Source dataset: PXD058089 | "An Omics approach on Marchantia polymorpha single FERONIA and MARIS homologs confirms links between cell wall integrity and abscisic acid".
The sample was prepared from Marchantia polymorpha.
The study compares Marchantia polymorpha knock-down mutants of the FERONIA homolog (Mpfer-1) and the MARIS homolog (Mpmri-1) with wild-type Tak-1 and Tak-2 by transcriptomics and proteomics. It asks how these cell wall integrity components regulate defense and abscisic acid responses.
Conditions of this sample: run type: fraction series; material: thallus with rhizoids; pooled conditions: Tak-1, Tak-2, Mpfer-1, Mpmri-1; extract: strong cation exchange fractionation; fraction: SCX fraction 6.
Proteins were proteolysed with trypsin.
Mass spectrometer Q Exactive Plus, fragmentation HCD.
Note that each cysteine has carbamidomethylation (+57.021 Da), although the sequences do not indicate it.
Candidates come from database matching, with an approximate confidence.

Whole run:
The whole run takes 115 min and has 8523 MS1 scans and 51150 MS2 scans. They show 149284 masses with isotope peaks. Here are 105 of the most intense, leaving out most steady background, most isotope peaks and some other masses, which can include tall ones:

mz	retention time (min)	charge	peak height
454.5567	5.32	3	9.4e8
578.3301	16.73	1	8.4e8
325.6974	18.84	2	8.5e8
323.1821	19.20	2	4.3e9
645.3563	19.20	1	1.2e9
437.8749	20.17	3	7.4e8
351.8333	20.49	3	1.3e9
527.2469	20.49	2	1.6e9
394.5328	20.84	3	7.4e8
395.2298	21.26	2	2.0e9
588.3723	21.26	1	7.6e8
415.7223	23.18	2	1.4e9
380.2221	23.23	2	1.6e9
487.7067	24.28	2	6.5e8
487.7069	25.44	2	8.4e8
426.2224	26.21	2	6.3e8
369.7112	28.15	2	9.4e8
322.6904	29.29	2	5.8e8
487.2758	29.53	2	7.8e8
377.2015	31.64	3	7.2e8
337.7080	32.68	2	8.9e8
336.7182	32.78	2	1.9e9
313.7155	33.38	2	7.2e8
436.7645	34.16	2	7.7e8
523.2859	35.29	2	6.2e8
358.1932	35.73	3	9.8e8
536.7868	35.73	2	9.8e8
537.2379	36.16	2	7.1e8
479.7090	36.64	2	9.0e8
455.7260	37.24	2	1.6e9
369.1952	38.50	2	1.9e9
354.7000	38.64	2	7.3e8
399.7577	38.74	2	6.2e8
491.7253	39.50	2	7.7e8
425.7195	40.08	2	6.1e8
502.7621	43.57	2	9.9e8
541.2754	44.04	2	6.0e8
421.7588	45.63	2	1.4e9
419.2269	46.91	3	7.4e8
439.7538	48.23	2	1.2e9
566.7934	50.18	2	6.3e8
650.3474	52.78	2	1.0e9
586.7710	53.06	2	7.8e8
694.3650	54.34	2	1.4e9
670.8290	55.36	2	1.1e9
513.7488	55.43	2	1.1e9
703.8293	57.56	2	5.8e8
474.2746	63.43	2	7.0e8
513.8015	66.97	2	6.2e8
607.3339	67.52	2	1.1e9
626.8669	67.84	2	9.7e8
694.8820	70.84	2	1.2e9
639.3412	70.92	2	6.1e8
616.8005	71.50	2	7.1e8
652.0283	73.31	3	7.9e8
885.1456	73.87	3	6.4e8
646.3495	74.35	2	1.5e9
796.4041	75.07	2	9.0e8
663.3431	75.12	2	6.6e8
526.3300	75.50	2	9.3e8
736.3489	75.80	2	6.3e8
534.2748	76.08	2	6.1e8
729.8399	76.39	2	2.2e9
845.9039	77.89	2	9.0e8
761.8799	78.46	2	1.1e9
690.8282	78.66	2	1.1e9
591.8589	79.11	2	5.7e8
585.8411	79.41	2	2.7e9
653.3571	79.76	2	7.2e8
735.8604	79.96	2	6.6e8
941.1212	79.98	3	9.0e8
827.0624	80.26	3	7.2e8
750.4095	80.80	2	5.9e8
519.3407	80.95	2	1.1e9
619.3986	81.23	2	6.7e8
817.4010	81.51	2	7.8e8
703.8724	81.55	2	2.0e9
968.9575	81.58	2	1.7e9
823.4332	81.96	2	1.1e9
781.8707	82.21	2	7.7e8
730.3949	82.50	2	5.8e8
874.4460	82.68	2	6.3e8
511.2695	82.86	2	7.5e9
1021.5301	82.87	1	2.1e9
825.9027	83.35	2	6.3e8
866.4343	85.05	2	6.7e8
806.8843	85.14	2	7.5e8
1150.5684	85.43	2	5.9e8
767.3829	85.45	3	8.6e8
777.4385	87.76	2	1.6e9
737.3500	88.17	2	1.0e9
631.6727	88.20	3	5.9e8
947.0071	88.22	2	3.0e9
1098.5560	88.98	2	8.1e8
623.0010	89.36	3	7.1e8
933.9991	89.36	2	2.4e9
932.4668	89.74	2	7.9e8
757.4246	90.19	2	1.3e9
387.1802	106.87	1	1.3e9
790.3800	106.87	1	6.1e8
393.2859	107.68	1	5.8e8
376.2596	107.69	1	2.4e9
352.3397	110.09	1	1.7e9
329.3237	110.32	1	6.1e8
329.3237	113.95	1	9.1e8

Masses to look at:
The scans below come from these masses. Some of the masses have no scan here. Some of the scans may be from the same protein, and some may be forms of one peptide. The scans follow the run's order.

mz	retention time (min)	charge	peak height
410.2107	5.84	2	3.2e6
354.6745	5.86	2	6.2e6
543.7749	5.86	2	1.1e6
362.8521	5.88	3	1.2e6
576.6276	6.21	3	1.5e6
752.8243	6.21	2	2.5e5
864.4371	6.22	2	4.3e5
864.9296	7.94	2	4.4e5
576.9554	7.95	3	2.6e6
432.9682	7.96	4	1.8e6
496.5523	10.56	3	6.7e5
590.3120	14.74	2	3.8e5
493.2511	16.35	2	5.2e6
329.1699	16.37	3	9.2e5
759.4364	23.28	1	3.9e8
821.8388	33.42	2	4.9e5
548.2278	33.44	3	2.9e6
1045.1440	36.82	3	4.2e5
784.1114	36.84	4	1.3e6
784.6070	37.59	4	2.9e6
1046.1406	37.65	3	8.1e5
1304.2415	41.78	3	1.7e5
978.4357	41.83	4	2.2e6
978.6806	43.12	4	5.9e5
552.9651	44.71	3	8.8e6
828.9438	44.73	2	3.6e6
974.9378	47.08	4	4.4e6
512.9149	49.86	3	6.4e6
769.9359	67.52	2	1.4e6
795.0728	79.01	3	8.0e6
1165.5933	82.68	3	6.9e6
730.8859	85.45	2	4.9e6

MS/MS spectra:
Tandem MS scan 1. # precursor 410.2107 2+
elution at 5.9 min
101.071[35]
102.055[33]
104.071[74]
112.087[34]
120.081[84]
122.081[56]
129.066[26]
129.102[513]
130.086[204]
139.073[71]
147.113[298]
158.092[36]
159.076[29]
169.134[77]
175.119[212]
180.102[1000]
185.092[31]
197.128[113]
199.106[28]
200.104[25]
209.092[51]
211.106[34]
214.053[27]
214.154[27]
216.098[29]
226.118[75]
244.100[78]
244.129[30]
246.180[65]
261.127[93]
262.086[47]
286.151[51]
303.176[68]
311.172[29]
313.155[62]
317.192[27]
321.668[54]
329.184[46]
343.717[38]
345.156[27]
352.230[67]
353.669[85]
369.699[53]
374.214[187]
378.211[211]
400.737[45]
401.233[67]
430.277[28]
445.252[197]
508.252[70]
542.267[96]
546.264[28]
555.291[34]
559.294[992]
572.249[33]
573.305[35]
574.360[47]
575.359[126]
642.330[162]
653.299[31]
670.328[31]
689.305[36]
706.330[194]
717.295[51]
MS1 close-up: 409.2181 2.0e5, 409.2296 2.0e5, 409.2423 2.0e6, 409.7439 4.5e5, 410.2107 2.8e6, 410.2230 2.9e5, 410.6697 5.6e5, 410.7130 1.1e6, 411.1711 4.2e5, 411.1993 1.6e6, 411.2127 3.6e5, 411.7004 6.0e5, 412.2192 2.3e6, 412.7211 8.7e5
Suggested sequence: LM(+15.99)NAAQR (confidence 99%)
Protein: N-acetyltransferase domain-containing protein (AXG93_1040s1200, A0A176VI34)
Identified fragments: y1 175.119, y2 303.176, y3 374.214, y4 445.252, y5 559.294, y6 706.330, y6++ 353.669, b2 261.127, y1-NH3 158.092, y2-NH3 286.151, y5-NH3 542.267, y6-CH4SO 642.330, y6-NH3 689.305, y6-CH4SO++ 321.668, y6-NH3++ 345.156, b2-CH4SO 197.128, b3-CH4SO 311.172, parent-CH4SO++ 378.211, Imm-Q 101.071, Imm-R-NH3 112.087

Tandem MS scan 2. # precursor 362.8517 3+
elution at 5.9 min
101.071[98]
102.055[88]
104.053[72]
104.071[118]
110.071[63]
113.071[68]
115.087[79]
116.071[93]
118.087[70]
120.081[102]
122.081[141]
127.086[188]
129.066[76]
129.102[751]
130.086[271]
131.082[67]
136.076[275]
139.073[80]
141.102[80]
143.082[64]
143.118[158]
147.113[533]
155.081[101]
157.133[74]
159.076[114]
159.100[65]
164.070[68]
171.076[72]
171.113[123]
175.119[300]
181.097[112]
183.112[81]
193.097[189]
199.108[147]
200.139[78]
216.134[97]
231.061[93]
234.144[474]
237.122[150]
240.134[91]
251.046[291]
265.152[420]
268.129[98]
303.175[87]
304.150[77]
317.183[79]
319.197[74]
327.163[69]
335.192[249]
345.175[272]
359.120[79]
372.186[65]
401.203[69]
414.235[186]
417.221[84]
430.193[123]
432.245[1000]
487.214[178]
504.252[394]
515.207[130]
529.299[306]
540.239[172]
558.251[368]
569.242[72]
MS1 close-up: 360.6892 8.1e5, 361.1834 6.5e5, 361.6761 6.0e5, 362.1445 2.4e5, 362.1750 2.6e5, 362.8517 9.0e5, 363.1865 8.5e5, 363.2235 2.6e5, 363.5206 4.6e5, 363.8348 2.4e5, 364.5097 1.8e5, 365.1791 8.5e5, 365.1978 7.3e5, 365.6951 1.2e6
Suggested sequence: AKDDAGPPTSK (confidence 98%)
Protein: N-acetyltransferase domain-containing protein (AXG93_1040s1200, A0A176VI34)
Identified fragments: y1 147.113, y2 234.144, y3 335.192, y4 432.245, y5 529.299, y5++ 265.152, b2 200.139, b4 430.193, b6 558.251, y1-H2O 129.102, y1-NH3 130.086, y2-H2O 216.134, y3-H2O 317.183, y4-H2O 414.235, b2-NH3 183.112, b6-H2O 540.239, internal AG-CO 101.071, internal GP-CO 127.086, internal AG 129.066, internal GP 155.081, internal PT-CO 171.113, internal PT-H2O 181.097, internal PT 199.108, internal DD 231.061, internal DDAG 359.120

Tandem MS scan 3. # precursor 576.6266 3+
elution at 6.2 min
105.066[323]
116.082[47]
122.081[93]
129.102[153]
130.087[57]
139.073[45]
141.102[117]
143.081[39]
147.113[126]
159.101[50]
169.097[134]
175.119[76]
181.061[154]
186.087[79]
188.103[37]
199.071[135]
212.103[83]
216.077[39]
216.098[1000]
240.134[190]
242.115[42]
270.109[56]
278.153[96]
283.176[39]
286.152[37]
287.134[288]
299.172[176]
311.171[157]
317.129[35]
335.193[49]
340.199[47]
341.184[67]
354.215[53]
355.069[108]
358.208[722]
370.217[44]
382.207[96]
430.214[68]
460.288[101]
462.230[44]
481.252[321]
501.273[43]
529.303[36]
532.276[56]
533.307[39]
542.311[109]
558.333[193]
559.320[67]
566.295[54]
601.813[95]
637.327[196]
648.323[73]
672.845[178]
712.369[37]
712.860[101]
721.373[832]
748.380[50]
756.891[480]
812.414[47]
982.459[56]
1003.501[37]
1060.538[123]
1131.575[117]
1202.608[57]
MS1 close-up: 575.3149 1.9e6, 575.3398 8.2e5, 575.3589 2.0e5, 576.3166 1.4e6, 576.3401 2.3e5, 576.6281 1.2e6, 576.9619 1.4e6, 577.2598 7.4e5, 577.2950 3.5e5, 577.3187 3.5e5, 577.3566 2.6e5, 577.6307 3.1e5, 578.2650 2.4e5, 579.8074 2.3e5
Suggested sequence: SQAPAAAAGNGEKDQGKK (confidence 99%)
Protein: N-acetyltransferase domain-containing protein (AXG93_1040s1200, A0A176VI34)
Identified fragments: y1 147.113, y4 460.288, y10 1060.538, y11 1131.575, y11++ 566.295, y12 1202.608, y12++ 601.813, y13++ 637.327, y14++ 672.845, y15++ 721.373, y15+++ 481.252, y16++ 756.891, b2 216.098, b3 287.134, y1-H2O 129.102, y1-NH3 130.087, y15-H2O++ 712.369, y15-NH3++ 712.860, y16-NH3++ 748.380, y17-NH3++ 812.414, b2-NH3 199.071, b3-NH3 270.109, a2 188.103, internal AP-CO 141.102, internal AA 143.081, internal AP 169.097, internal QG 186.087, internal APA 240.134, internal APAA 311.171, internal PAAAA 382.207

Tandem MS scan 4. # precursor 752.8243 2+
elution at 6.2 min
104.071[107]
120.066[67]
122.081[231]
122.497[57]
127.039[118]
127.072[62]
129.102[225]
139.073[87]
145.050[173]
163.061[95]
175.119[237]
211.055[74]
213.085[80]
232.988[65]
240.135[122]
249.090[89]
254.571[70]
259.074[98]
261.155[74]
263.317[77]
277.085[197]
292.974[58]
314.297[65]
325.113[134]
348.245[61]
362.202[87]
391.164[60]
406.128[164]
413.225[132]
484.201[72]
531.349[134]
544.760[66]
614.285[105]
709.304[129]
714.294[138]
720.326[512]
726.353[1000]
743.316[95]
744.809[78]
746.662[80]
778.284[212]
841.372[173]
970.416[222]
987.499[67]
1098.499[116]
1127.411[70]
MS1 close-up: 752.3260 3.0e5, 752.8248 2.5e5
Suggested sequence: M(+15.99)EEKEDPSETHR isolated at M+1 (confidence 99%)
Protein: N-acetyltransferase domain-containing protein (AXG93_1040s1200, A0A176VI34)
Identified fragments: y1 175.119, y3 413.225, y6 726.353, y7 841.372, y8 970.416, y9 1098.499, y10++ 614.285, b2 277.085, b3 406.128, b6 778.284, b2-CH4SO 213.085, b2-H2O 259.074, b6-CH4SO 714.294, a2 249.090, parent-CH4SO++ 720.326, parent-H2O++ 743.316

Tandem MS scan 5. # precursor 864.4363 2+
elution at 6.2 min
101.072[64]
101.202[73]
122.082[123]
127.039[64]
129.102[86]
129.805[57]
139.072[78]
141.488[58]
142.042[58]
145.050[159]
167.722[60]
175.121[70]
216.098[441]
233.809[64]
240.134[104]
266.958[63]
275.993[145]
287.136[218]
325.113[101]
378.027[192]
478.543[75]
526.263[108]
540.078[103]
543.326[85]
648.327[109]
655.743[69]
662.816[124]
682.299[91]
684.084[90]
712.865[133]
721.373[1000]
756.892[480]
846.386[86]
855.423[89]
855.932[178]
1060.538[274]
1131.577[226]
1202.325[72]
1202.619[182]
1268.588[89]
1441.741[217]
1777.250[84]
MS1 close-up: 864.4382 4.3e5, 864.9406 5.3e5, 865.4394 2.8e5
The same neutral mass as scan 3, at another charge and at about the same time. The peaks in common include scan 3's b2, b3, y10, y11, y12, y15++ and y16++.
Suggested sequence: SQAPAAAAGNGEKDQGKK (confidence 90%)
Protein: N-acetyltransferase domain-containing protein (AXG93_1040s1200, A0A176VI34)
Identified fragments: y10 1060.538, y11 1131.577, y12 1202.619, y15 1441.741, y15++ 721.373, y16++ 756.892, b2 216.098, b3 287.136, b6 526.263, b14 1268.588, y1-H2O 129.102, y15-NH3++ 712.865, parent-NH3++ 855.932, internal APA 240.134, Imm-Q 101.072

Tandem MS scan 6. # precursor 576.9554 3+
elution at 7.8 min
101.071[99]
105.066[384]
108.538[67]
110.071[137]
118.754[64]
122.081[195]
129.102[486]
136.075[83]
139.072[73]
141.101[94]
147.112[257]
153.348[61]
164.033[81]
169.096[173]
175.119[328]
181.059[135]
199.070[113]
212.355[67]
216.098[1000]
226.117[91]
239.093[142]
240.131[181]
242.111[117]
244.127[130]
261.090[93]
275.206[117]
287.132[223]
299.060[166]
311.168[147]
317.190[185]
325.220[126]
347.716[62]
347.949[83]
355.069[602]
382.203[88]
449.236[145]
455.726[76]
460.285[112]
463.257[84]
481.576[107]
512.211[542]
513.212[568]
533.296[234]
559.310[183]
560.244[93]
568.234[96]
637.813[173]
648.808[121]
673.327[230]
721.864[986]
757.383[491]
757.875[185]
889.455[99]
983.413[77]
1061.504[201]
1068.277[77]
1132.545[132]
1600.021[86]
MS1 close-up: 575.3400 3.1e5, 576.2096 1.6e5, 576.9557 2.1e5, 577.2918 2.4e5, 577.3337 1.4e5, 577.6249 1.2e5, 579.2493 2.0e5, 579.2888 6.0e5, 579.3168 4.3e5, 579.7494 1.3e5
Compared with scan 5, the neutral mass is about 0.99 Da heavier. Shared peaks include scan 5's b2 and b3. Moved by the same mass, divided by the ion's charge: that scan's y10 to 1061.504, y11 to 1132.545, y15++ to 721.864, y16++ to 757.383.
Suggested sequence: SQAPAAAAGN(+0.98)GEKDQGKK (confidence 95%)
Protein: N-acetyltransferase domain-containing protein (AXG93_1040s1200, A0A176VI34)
Identified fragments: y1 147.112, y2 275.206, y4 460.285, y8 889.455, y10 1061.504, y11 1132.545, y13++ 637.813, y14++ 673.327, y15++ 721.864, y15+++ 481.576, y16++ 757.383, b2 216.098, b3 287.132, y1-H2O 129.102, b2-NH3 199.070, internal APA 240.131, internal APAA 311.168, internal PAAAA 382.203, Imm-Q 101.071

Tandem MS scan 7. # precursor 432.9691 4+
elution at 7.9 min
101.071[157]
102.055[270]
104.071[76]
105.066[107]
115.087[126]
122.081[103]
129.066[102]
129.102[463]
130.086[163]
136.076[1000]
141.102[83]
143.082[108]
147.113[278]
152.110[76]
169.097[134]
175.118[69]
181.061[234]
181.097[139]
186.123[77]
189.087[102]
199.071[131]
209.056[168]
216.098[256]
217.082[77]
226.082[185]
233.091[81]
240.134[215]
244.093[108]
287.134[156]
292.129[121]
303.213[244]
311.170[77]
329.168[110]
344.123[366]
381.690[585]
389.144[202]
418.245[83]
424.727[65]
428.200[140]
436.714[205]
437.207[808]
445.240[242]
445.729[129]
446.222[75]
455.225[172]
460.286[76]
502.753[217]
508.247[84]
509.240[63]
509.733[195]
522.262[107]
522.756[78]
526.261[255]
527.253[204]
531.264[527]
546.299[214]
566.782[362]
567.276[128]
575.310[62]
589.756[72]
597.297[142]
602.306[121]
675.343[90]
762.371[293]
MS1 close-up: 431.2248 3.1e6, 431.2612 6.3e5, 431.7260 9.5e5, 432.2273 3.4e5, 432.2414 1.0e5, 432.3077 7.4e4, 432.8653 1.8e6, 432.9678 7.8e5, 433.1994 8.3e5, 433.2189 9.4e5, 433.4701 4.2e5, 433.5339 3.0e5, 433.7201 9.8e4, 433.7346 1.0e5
The same neutral mass as scan 6, at another charge and at about the same time. The peaks in common include scan 6's b2, b3, y1 and y4.
Suggested sequence: SQAPAAAAGN(+0.98)GEKDQGKK (confidence 95%)
Protein: N-acetyltransferase domain-containing protein (AXG93_1040s1200, A0A176VI34)
Identified fragments: y1 147.113, y4 460.286, y5 575.310, y8++ 445.240, y9++ 502.753, y10++ 531.264, y11++ 566.782, y12++ 602.306, b2 216.098, b3 287.134, b5 455.225, b6 526.261, b7 597.297, y1-H2O 129.102, y1-NH3 130.086, y10-H2O++ 522.262, y10-NH3++ 522.756, b2-NH3 199.071, b6-H2O 508.247, b6-NH3 509.240, internal APA 240.134, internal AGN(+0.98) 244.093, internal APAA 311.170, Imm-Q 101.071, Imm-E 102.055

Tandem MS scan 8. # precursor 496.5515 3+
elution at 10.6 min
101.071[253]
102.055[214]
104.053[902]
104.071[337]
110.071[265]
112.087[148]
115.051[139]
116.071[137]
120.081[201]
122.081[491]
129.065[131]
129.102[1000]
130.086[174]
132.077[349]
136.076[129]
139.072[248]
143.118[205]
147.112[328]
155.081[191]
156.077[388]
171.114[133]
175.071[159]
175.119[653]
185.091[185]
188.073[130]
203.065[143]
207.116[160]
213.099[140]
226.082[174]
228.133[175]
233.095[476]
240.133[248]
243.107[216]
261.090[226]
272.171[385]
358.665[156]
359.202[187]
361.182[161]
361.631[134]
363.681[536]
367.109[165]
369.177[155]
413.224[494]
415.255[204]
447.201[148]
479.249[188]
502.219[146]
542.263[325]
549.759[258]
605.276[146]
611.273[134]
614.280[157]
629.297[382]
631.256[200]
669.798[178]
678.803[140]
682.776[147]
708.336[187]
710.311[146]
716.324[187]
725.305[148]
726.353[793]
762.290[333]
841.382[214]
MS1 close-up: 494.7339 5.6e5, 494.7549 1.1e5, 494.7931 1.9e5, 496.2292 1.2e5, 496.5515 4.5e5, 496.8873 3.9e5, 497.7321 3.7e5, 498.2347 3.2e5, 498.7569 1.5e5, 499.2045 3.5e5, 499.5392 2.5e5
Suggested sequence: MEEKEDPSETHR (confidence 99%)
Protein: N-acetyltransferase domain-containing protein (AXG93_1040s1200, A0A176VI34)
Identified fragments: y1 175.119, y3 413.224, y3++ 207.116, y4 542.263, y5 629.297, y6 726.353, y6++ 363.681, y7 841.382, y9++ 549.759, y10++ 614.280, y11++ 678.803, b2 261.090, b6 762.290, y6-H2O 708.336, y10-H2O++ 605.276, y11-H2O++ 669.798, a2 233.095, internal PS 185.091, Imm-E 102.055, Imm-M 104.053, Imm-H 110.071, Imm-R-NH3 112.087

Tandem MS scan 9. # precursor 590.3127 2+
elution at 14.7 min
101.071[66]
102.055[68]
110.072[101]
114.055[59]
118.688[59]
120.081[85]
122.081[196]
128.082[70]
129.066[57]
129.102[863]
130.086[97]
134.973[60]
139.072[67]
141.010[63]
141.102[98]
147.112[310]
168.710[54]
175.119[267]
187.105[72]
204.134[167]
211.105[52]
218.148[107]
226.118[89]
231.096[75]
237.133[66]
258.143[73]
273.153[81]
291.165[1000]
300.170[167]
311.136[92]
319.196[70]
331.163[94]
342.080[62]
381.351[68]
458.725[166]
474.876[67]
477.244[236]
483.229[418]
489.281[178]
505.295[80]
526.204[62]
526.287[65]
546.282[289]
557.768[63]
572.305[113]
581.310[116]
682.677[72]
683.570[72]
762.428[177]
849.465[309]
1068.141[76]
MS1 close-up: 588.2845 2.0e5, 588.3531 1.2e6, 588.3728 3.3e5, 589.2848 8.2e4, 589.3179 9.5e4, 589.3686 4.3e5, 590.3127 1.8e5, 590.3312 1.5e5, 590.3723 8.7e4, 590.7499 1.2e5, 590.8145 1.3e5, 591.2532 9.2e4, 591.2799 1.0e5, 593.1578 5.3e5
Suggested sequence: SDKSSVASVTAK (confidence 95%)
Protein: N-acetyltransferase domain-containing protein (AXG93_1040s1200, A0A176VI34)
Identified fragments: y1 147.112, y2 218.148, y3 319.196, y5 505.295, y8 762.428, y9 849.465, y10++ 489.281, b3 331.163, y1-H2O 129.102, y1-NH3 130.086, parent-H2O++ 581.310, internal SVA 258.143

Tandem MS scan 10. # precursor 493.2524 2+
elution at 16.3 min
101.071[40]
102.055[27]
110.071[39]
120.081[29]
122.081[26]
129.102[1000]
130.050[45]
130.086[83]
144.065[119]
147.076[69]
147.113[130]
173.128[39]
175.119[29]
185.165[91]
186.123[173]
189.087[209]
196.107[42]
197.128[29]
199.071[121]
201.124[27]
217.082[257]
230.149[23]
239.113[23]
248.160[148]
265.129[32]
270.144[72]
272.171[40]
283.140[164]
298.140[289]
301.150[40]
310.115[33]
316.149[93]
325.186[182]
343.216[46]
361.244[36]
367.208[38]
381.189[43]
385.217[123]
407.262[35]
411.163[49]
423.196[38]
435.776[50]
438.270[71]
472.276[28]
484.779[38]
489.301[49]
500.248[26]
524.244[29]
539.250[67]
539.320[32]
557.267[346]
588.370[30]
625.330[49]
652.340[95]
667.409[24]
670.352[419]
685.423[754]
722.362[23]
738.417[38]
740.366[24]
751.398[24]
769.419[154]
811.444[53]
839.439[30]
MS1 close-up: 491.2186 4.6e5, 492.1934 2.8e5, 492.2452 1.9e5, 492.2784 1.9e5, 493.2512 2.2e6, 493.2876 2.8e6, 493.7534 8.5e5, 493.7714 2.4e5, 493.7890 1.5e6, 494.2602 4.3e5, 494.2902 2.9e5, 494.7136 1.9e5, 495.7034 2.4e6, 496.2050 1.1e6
Suggested sequence: DTVIGDHTK (confidence 99%)
Protein: UDP-3-O-[3-hydroxymyristoyl] glucosamine N-acyltransferase non-repeat region domain-containing protein (AXG93_1618s1060, A0A176VN44)
Identified fragments: y1 147.113, y2 248.160, y3 385.217, y4 500.248, y5 557.267, y6 670.352, y7 769.419, b2 217.082, b3 316.149, y1-H2O 129.102, y1-NH3 130.086, y2-H2O 230.149, y3-H2O 367.208, y6-H2O 652.340, b2-H2O 199.071, b3-H2O 298.140, a2 189.087, internal TV-CO 173.128, internal TV 201.124, internal HT 239.113, internal GDH 310.115, internal GDHT 411.163, internal IGDH 423.196, Imm-H 110.071
Likely co-fragmented peptide: DGKPVQITK/2 at m/z 493.29, with b3 301.150, y3 361.244, y4 489.301, y5 588.370, b6 625.330, y6 685.423, b7 738.417

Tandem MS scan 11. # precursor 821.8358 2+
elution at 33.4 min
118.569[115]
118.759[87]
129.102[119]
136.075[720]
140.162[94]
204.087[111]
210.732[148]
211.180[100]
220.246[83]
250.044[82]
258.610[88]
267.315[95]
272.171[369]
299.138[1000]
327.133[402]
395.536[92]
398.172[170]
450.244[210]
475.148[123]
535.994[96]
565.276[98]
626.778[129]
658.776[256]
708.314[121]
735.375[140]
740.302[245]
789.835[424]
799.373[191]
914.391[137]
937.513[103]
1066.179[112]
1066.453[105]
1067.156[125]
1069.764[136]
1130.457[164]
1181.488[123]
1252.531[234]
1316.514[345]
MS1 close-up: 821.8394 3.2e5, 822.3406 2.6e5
Suggested sequence: YYADSEDAYDM(+15.99)RK (confidence 99%)
Protein: N-acetyltransferase domain-containing protein (AXG93_1040s1200, A0A176VI34)
Identified fragments: y3 450.244, y4 565.276, y6 799.373, y7 914.391, y9 1130.457, y11++ 658.776, y12++ 740.302, b2 327.133, b3 398.172, y1-H2O 129.102, y6-CH4SO 735.375, y11-CH4SO 1252.531, a2 299.138, parent-CH4SO++ 789.835, Imm-Y 136.075

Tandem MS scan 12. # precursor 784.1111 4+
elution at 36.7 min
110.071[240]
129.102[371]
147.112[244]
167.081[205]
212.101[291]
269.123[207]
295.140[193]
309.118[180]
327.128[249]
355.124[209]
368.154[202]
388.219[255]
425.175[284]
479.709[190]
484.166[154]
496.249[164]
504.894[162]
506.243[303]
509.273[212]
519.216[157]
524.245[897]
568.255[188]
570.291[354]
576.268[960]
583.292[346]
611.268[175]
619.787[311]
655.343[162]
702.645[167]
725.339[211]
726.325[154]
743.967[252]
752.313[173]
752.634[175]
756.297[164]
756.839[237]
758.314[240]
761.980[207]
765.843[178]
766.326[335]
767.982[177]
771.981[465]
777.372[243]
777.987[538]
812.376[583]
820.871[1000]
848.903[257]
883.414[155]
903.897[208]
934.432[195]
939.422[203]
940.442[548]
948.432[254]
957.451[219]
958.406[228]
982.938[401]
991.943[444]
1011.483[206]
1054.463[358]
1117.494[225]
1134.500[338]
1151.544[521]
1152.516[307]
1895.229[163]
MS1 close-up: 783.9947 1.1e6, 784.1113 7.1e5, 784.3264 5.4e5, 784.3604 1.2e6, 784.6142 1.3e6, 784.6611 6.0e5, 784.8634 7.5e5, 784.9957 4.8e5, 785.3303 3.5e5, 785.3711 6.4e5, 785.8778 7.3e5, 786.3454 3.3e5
Suggested sequence: TEHGVPSQDAHPQQQPSASPNGASTDYAQK (confidence 99%)
Protein: J domain-containing protein (AXG93_684s1160, A0A176W703)
Identified fragments: y1 147.112, y4 509.273, y6 725.339, y7 812.376, y8 883.414, y9 940.442, y10 1054.463, y11 1151.544, y11++ 576.268, y12++ 619.787, y18++ 939.422, y29+++ 1011.483, b3 368.154, b4 425.175, b5 524.245, b14++ 756.839, b14+++ 504.894, b15++ 820.871, b18++ 948.432, b19++ 991.943, y1-H2O 129.102, y11-NH3 1134.500, y12-NH3++ 611.268, b5-H2O 506.243, b17-H2O++ 903.897, b19-H2O++ 982.938, b22-NH3++ 1117.494, b23-H2O++ 1152.516, a5 496.249, internal PN 212.101, internal PNG 269.123, Imm-H 110.071

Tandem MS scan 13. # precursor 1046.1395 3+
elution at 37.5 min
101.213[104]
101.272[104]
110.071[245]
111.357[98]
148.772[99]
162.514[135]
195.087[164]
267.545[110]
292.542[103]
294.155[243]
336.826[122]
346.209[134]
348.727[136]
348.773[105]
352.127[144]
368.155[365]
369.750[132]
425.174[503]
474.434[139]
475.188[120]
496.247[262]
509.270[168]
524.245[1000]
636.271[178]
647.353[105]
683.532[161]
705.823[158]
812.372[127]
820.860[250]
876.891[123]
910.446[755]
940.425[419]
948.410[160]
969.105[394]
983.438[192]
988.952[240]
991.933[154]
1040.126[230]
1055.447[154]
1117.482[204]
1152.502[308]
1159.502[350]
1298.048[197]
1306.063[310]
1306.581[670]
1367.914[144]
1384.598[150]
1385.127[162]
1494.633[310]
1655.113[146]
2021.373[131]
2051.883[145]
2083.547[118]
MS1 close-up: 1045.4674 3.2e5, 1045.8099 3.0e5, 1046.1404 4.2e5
Suggested sequence: TEHGVPSQDAHPQQQPSASPN(+0.98)GASTDYAQK isolated at M+2 (confidence 90%)
Protein: J domain-containing protein (AXG93_684s1160, A0A176W703)
Identified fragments: y3 346.209, y4 509.270, y7 812.372, y9 940.425, y10 1055.447, y11 1152.502, y25++ 1306.063, b3 368.155, b4 425.174, b5 524.245, b11 1159.502, b13 1384.598, b15++ 820.860, b18++ 948.410, b19++ 991.933, b29++ 1494.633, b19-NH3++ 983.438, b22-H2O++ 1117.482, a5 496.247, internal HG 195.087, internal HGV 294.155, Imm-H 110.071

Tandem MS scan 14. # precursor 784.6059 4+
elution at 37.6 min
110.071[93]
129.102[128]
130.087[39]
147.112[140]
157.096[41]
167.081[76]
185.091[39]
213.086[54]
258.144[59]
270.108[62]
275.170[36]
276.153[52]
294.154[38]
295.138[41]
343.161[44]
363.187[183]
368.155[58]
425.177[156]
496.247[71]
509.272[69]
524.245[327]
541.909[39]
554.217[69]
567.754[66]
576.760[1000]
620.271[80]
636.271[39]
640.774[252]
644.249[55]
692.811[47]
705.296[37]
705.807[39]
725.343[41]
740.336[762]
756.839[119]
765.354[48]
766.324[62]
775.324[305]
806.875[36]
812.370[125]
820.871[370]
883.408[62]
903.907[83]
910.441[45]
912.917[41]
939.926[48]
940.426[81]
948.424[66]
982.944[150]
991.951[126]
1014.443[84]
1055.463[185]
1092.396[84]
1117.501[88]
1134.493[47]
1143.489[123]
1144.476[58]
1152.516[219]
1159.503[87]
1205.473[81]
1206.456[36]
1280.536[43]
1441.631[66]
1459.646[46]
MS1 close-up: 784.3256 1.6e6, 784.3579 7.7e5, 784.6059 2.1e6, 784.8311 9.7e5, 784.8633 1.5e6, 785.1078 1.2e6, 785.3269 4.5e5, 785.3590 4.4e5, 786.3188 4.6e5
Suggested sequence: TEHGVPSQDAHPQQQPSASPN(+0.98)GASTDYAQK isolated at M+1 (confidence 90%)
Protein: J domain-containing protein (AXG93_684s1160, A0A176W703)
Identified fragments: y1 147.112, y2 275.170, y4 509.272, y6 725.343, y7 812.370, y8 883.408, y9 940.426, y10 1055.463, y11 1152.516, y11++ 576.760, y12++ 620.271, y18++ 939.926, b3 368.155, b4 425.177, b5 524.245, b11 1159.503, b13++ 692.811, b14++ 756.839, b15++ 820.871, b17++ 912.917, b18++ 948.424, b19++ 991.951, y1-H2O 129.102, y1-NH3 130.087, y2-NH3 258.144, y11-H2O 1134.493, y11-H2O++ 567.754, b2-H2O 213.086, b17-H2O++ 903.907, b19-H2O++ 982.944, b22-H2O++ 1117.501, a5 496.247, internal GV 157.096, internal PS-H2O 167.081, internal PS 185.091, internal PN(+0.98)G 270.108, internal HGV 294.154, internal PSAS 343.161, internal PSQDAH 636.271, Imm-H 110.071

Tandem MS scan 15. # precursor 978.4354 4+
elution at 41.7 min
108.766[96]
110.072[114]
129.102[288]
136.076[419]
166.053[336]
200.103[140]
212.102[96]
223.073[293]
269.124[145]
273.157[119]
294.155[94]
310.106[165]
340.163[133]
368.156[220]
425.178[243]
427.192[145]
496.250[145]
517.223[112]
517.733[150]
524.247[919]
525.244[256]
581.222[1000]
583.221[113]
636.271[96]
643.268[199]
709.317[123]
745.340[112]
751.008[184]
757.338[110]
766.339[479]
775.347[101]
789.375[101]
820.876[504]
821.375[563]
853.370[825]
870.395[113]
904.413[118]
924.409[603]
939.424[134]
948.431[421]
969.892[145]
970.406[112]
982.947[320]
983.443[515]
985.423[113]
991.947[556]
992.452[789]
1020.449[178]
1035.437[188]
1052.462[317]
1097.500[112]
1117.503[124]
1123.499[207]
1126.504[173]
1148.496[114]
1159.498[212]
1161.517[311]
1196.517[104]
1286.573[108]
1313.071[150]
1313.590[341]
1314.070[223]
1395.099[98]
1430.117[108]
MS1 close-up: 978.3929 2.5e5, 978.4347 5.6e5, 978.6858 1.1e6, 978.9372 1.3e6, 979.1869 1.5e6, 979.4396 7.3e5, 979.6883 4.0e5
Suggested sequence: TEHGVPSQDAHPQQQPSASPNGASTDYAQASGKPSSSGM(+15.99) (confidence 99%)
Protein: a variant or close relative of J domain-containing protein (AXG93_684s1160, A0A176W703)
Identified fragments: y1 166.053, y2 223.073, y3 310.106, y6 581.222, y7 709.317, y8 766.339, y9 853.370, y9++ 427.192, y10 924.409, y11 1052.462, y12 1123.499, y13 1286.573, b3 368.156, b4 425.178, b5 524.247, b11 1159.498, b15++ 820.876, b18++ 948.431, b19++ 991.947, b21++ 1097.500, b22+++ 751.008, b23++ 1161.517, b26++ 1313.071, b28++ 1430.117, y6-CH4SO 517.223, y9-CH4SO 789.375, y11-NH3 1035.437, y11-H2O++ 517.733, b17-NH3++ 904.413, b18-H2O++ 939.424, b19-H2O++ 982.947, b19-NH3++ 983.443, b22-NH3++ 1117.503, b24-NH3++ 1196.517, a3 340.163, a5 496.250, internal AQ 200.103, internal PN 212.102, internal PNG 269.124, internal SGK 273.157, internal HGV 294.155, internal PSQDAH 636.271, Imm-H 110.072, Imm-Y 136.076, b15++ isotope 821.375, b19++ isotope 992.452

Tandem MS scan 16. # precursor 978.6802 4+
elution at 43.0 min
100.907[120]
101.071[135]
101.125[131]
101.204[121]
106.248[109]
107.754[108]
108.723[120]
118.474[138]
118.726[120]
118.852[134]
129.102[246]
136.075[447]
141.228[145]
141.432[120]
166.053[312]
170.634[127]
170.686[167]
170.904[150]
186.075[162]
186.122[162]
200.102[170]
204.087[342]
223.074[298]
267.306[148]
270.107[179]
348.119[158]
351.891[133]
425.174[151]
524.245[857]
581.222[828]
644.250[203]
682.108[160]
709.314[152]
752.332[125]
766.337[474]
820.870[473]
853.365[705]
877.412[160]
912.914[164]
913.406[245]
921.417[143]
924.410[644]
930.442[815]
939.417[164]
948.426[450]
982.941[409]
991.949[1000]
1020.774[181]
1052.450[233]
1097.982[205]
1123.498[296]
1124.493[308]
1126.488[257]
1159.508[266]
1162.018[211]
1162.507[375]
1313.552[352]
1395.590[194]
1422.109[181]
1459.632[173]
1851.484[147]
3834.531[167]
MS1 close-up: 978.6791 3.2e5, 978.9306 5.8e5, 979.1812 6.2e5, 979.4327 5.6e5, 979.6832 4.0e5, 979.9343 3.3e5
Compared with scan 15, the neutral mass is about 0.98 Da heavier. Shared peaks include scan 15's y2, y6, y7, y8, y9, y10, y11 and y12. Moved by the same mass, divided by the ion's charge: that scan's b21++ to 1097.982, b23++ to 1162.018, b26++ to 1313.552.
Suggested sequence: TEHGVPSQDAHPQQQPSASPN(+0.98)GASTDYAQASGKPSSSGM(+15.99) (confidence 95%)
Protein: a variant or close relative of J domain-containing protein (AXG93_684s1160, A0A176W703)
Identified fragments: y1 166.053, y2 223.074, y6 581.222, y7 709.314, y8 766.337, y9 853.365, y10 924.410, y11 1052.450, y12 1123.498, b4 425.174, b5 524.245, b11 1159.508, b15++ 820.870, b17++ 912.914, b18++ 948.426, b19++ 991.949, b21++ 1097.982, b22++ 1126.488, b23++ 1162.018, b26++ 1313.552, b4-H2O++ 204.087, b18-H2O++ 939.417, b19-H2O++ 982.941, b28-NH3++ 1422.109, internal GK 186.122, internal AQ 200.102, internal PN(+0.98)G 270.107, Imm-Q 101.071, Imm-Y 136.075, y12 isotope 1124.493

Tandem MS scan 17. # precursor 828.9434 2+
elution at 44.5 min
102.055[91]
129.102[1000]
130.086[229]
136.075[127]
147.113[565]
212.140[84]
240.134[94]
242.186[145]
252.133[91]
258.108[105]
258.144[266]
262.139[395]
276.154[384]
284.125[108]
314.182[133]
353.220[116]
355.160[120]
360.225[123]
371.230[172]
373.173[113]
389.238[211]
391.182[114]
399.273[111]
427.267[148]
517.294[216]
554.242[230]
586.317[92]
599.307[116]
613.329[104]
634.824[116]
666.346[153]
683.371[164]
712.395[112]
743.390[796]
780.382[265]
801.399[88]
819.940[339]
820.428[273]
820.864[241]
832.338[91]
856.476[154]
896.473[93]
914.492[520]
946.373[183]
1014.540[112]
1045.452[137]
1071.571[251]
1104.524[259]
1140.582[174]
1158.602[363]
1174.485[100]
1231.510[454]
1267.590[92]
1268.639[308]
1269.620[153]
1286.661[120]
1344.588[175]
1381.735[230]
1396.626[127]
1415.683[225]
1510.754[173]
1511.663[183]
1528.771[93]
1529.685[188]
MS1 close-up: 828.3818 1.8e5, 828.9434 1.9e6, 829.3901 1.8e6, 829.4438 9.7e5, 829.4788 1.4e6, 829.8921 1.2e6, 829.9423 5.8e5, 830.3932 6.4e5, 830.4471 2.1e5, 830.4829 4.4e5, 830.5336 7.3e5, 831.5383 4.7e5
Suggested sequence: KLEQSGGTLPEGAIEK (confidence 99%)
Protein: J domain-containing protein (AXG93_684s1160, A0A176W703)
Identified fragments: y1 147.113, y2 276.154, y3 389.238, y5 517.294, y7 743.390, y8 856.476, y10 1014.540, y11 1071.571, y12 1158.602, y13 1286.661, y14 1415.683, y15 1528.771, b2 242.186, b3 371.230, b5 586.317, b8 801.399, b9 914.492, b11 1140.582, b12++ 599.307, b13 1268.639, b13++ 634.824, b14 1381.735, b15 1510.754, y1-H2O 129.102, y1-NH3 130.086, y2-H2O 258.144, y13-NH3 1269.620, b3-H2O 353.220, b9-H2O 896.473, parent-H2O++ 819.940, parent-NH3++ 820.428, internal EQ 258.108, internal PEG 284.125, internal PEGA 355.160, Imm-E 102.055
Likely co-fragmented peptide: KGQIGEVNYDYEDK/2 at m/z 829.39, with y2 262.139, b3 314.182, y3 391.182, b4 427.267, y4 554.242, b6 613.329, b7 712.395, y6 832.338, y7 946.373, b10 1104.524, y9 1174.485, y10 1231.510, b11 1267.590, y11 1344.588, b12 1396.626, b13 1511.663

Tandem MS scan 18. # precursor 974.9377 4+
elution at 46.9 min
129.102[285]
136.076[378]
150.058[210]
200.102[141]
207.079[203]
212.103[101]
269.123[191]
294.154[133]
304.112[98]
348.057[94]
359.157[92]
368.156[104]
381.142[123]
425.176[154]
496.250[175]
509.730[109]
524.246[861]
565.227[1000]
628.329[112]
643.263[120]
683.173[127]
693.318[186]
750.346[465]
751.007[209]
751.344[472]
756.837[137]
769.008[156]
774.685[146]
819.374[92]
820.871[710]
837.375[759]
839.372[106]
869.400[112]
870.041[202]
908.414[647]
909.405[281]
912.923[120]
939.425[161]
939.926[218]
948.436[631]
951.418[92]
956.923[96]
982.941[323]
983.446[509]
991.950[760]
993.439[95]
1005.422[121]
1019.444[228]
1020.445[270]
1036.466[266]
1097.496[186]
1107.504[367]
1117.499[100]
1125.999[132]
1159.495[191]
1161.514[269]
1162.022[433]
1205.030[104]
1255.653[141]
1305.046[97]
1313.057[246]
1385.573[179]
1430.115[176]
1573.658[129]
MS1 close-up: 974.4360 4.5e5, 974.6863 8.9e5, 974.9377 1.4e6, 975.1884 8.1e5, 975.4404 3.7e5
Suggested sequence: TEHGVPSQDAHPQQQPSASPNGASTDYAQASGKPSSSGM isolated at M+2 (confidence 99%)
Protein: a variant or close relative of J domain-containing protein (AXG93_684s1160, A0A176W703)
Identified fragments: y1 150.058, y2 207.079, y4 381.142, y6 565.227, y7 693.318, y8 750.346, y9 837.375, y10 908.414, y11 1036.466, y12 1107.504, y14 1385.573, y16 1573.658, y20++ 956.923, y31+++ 1020.445, b3 368.156, b4 425.176, b5 524.246, b9 951.418, b11 1159.495, b14++ 756.837, b15++ 820.871, b16++ 869.400, b17++ 912.923, b18++ 948.436, b19++ 991.950, b21++ 1097.496, b22++ 1125.999, b22+++ 751.007, b23++ 1161.514, b23+++ 774.685, b24++ 1205.030, b26++ 1313.057, b28++ 1430.115, y11-NH3 1019.444, y11-H2O++ 509.730, b8-NH3 819.374, b10-NH3 1005.422, b18-H2O++ 939.425, b18-NH3++ 939.926, b19-H2O++ 982.941, b19-NH3++ 983.446, b22-NH3++ 1117.499, a5 496.250, internal AQ 200.102, internal PN 212.103, internal PNG 269.123, internal HGV 294.154, internal STD 304.112, internal PSSS 359.157, Imm-Y 136.076, b22+++ isotope 751.344, b23++ isotope 1162.022

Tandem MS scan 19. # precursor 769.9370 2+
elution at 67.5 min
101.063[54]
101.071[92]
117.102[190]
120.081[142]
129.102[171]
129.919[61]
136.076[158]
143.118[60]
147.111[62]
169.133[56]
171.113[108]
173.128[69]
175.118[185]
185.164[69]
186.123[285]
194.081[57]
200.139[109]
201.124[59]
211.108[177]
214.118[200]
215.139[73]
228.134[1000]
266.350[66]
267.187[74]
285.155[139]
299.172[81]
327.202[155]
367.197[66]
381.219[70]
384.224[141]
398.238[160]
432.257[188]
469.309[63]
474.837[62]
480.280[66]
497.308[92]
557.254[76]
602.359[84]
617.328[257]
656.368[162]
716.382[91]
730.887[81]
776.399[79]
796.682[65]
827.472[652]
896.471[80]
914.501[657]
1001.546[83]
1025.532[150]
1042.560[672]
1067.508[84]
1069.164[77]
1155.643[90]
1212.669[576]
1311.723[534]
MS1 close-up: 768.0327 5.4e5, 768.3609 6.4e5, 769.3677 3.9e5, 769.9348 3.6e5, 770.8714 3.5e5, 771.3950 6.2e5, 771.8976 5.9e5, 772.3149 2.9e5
Suggested sequence: VQVGIQSPQGISAVR (confidence 99%)
Protein: PX domain-containing protein (AXG93_4031s1110, A0A176WEP0)
Identified fragments: y1 175.118, y4 432.257, y6 602.359, y8 827.472, y9 914.501, y10 1042.560, y11 1155.643, y12 1212.669, y13 1311.723, y13++ 656.368, b2 228.134, b3 327.202, b4 384.224, b5 497.308, y10-NH3 1025.532, b2-NH3 211.108, b4-NH3 367.197, b5-NH3 480.280, a2 200.139, a5 469.309, internal GI-CO 143.118, internal GI 171.113, internal IS-CO 173.128, internal IS 201.124, internal QVG 285.155, internal GIQ 299.172, internal QVGI 398.238, Imm-Q 101.071

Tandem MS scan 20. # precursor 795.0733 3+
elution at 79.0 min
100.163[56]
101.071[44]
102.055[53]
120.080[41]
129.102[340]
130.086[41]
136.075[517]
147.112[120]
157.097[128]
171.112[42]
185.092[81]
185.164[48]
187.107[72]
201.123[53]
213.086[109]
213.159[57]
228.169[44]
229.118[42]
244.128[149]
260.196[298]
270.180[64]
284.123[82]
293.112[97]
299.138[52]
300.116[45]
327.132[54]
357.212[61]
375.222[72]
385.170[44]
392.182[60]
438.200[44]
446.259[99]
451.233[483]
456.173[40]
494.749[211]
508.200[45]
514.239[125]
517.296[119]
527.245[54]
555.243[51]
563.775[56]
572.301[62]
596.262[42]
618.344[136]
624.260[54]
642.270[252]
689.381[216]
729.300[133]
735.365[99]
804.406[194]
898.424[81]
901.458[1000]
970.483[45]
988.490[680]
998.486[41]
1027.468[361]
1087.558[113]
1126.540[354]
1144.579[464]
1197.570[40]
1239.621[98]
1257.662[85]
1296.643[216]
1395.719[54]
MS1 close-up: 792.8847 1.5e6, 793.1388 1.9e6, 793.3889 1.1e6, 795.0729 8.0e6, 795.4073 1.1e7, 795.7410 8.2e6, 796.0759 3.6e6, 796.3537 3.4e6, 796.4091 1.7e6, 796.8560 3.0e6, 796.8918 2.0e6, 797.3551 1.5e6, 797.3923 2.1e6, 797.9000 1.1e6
Suggested sequence: VKDTQYYEVLGVSPDATAADIK (confidence 99%)
Protein: J domain-containing protein (AXG93_684s1160, A0A176W703)
Identified fragments: y1 147.112, y2 260.196, y3 375.222, y4 446.259, y5 517.296, y6 618.344, y7 689.381, y8 804.406, y9 901.458, y9++ 451.233, y10 988.490, y10++ 494.749, y11 1087.558, y12 1144.579, y13 1257.662, y18++ 970.483, b2 228.169, b5 572.301, b6 735.365, b7 898.424, b8 1027.468, b8++ 514.239, b9 1126.540, b9++ 563.775, b10 1239.621, b11 1296.643, b12 1395.719, y1-H2O 129.102, y1-NH3 130.086, y3-H2O 357.212, internal GV 157.097, internal LG 171.112, internal SP 185.092, internal VL-CO 185.164, internal VS 187.107, internal EV-CO 201.123, internal PD 213.086, internal VL 213.159, internal EV 229.118, internal KD 244.128, internal VLG 270.180, internal PDA 284.123, internal YE 293.112, internal YY-CO 299.138, internal SPD 300.116, internal YY 327.132, internal PDAT 385.170, internal YEV 392.182, internal YYE 456.173, internal DTQY 508.200, internal PDATAA 527.245, internal YYEV 555.243, Imm-Q 101.071, Imm-E 102.055, Imm-Y 136.075

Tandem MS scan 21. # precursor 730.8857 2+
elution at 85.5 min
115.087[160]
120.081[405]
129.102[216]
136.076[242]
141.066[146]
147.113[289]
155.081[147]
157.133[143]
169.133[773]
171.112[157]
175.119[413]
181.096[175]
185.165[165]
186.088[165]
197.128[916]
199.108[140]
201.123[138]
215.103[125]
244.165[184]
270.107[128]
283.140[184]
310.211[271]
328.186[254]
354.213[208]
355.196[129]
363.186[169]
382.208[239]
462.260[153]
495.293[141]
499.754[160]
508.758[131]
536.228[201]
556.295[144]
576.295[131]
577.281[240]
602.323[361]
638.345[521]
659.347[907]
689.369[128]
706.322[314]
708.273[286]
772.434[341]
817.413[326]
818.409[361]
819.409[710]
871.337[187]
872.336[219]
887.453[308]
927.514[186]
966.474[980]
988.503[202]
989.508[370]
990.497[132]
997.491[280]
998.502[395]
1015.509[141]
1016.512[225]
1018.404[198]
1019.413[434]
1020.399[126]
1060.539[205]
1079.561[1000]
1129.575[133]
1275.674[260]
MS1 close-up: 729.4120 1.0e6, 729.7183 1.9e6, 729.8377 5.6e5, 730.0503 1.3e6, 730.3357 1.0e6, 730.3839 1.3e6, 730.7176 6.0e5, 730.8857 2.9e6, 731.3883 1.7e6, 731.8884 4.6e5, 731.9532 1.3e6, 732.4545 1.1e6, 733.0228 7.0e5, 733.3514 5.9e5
Suggested sequence: GGAPVLFIEDVTDK (confidence 99%)
Protein: Cysteine protease (AXG93_2423s1350, A0A176VRQ9)
Identified fragments: y1 147.113, y3 363.186, y4 462.260, y5 577.281, y6 706.322, y7 819.409, y8 966.474, y9 1079.561, y11 1275.674, y11++ 638.345, b3 186.088, b4 283.140, b5 382.208, b6 495.293, y1-H2O 129.102, a5 354.213, internal PVL 310.211, Imm-F 120.081

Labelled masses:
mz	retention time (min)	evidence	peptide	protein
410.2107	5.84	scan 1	LM(+15.99)NAAQR	N-acetyltransferase domain-containing protein (A0A176VI34)
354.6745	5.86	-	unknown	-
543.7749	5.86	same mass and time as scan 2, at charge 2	AKDDAGPPTSK	N-acetyltransferase domain-containing protein (A0A176VI34)
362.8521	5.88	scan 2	AKDDAGPPTSK	N-acetyltransferase domain-containing protein (A0A176VI34)
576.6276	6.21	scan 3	SQAPAAAAGNGEKDQGKK	N-acetyltransferase domain-containing protein (A0A176VI34)
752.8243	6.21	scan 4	M(+15.99)EEKEDPSETHR isolated at M+1	N-acetyltransferase domain-containing protein (A0A176VI34)
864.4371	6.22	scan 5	SQAPAAAAGNGEKDQGKK	N-acetyltransferase domain-containing protein (A0A176VI34)
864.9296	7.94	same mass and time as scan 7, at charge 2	SQAPAAAAGN(+0.98)GEKDQGKK	N-acetyltransferase domain-containing protein (A0A176VI34)
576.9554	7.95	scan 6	SQAPAAAAGN(+0.98)GEKDQGKK	N-acetyltransferase domain-containing protein (A0A176VI34)
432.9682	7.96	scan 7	SQAPAAAAGN(+0.98)GEKDQGKK	N-acetyltransferase domain-containing protein (A0A176VI34)
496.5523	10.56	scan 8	MEEKEDPSETHR	N-acetyltransferase domain-containing protein (A0A176VI34)
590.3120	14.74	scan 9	SDKSSVASVTAK	N-acetyltransferase domain-containing protein (A0A176VI34)
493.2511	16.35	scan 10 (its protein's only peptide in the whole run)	DTVIGDHTK	UDP-3-O-[3-hydroxymyristoyl] glucosamine N-acyltransferase non-repeat region domain-containing protein (A0A176VN44) (rests on one peptide)
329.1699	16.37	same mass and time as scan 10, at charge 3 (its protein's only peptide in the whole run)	DTVIGDHTK	UDP-3-O-[3-hydroxymyristoyl] glucosamine N-acyltransferase non-repeat region domain-containing protein (A0A176VN44) (rests on one peptide)
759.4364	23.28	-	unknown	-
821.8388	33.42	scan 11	YYADSEDAYDM(+15.99)RK	N-acetyltransferase domain-containing protein (A0A176VI34)
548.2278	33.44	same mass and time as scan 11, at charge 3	YYADSEDAYDM(+15.99)RK	N-acetyltransferase domain-containing protein (A0A176VI34)
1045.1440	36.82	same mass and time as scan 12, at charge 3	TEHGVPSQDAHPQQQPSASPNGASTDYAQK	J domain-containing protein (A0A176W703)
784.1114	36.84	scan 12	TEHGVPSQDAHPQQQPSASPNGASTDYAQK	J domain-containing protein (A0A176W703)
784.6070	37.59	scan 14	TEHGVPSQDAHPQQQPSASPN(+0.98)GASTDYAQK isolated at M+1	J domain-containing protein (A0A176W703)
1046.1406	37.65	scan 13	TEHGVPSQDAHPQQQPSASPN(+0.98)GASTDYAQK isolated at M+2	J domain-containing protein (A0A176W703)
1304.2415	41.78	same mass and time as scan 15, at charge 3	TEHGVPSQDAHPQQQPSASPNGASTDYAQASGKPSSSGM(+15.99)	a variant or close relative of J domain-containing protein (A0A176W703)
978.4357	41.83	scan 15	TEHGVPSQDAHPQQQPSASPNGASTDYAQASGKPSSSGM(+15.99)	a variant or close relative of J domain-containing protein (A0A176W703)
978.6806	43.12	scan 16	TEHGVPSQDAHPQQQPSASPN(+0.98)GASTDYAQASGKPSSSGM(+15.99)	a variant or close relative of J domain-containing protein (A0A176W703)
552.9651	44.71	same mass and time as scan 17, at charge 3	KLEQSGGTLPEGAIEK	J domain-containing protein (A0A176W703)
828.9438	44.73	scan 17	KLEQSGGTLPEGAIEK	J domain-containing protein (A0A176W703)
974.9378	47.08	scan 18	TEHGVPSQDAHPQQQPSASPNGASTDYAQASGKPSSSGM isolated at M+2	a variant or close relative of J domain-containing protein (A0A176W703)
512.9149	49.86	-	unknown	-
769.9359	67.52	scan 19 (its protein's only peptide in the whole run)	VQVGIQSPQGISAVR	PX domain-containing protein (A0A176WEP0) (rests on one peptide)
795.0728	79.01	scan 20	VKDTQYYEVLGVSPDATAADIK	J domain-containing protein (A0A176W703)
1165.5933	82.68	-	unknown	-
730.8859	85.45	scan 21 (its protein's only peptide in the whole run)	GGAPVLFIEDVTDK	Cysteine protease (A0A176VRQ9) (rests on one peptide)

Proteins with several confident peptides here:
- Scans 1, 2, 3, 4, 5, 6, 7, 8, 9 and 11: 6 peptides of N-acetyltransferase domain-containing protein (AXG93_1040s1200, A0A176VI34). These scans cover residues 121-132, 165-171, 212-224, 232-243, 265-275 and 282-299 of its 314 residues.
- Scans 12, 13, 14, 15, 16, 17, 18 and 20: 4 peptides of J domain-containing protein (AXG93_684s1160, A0A176W703) or of its close relatives.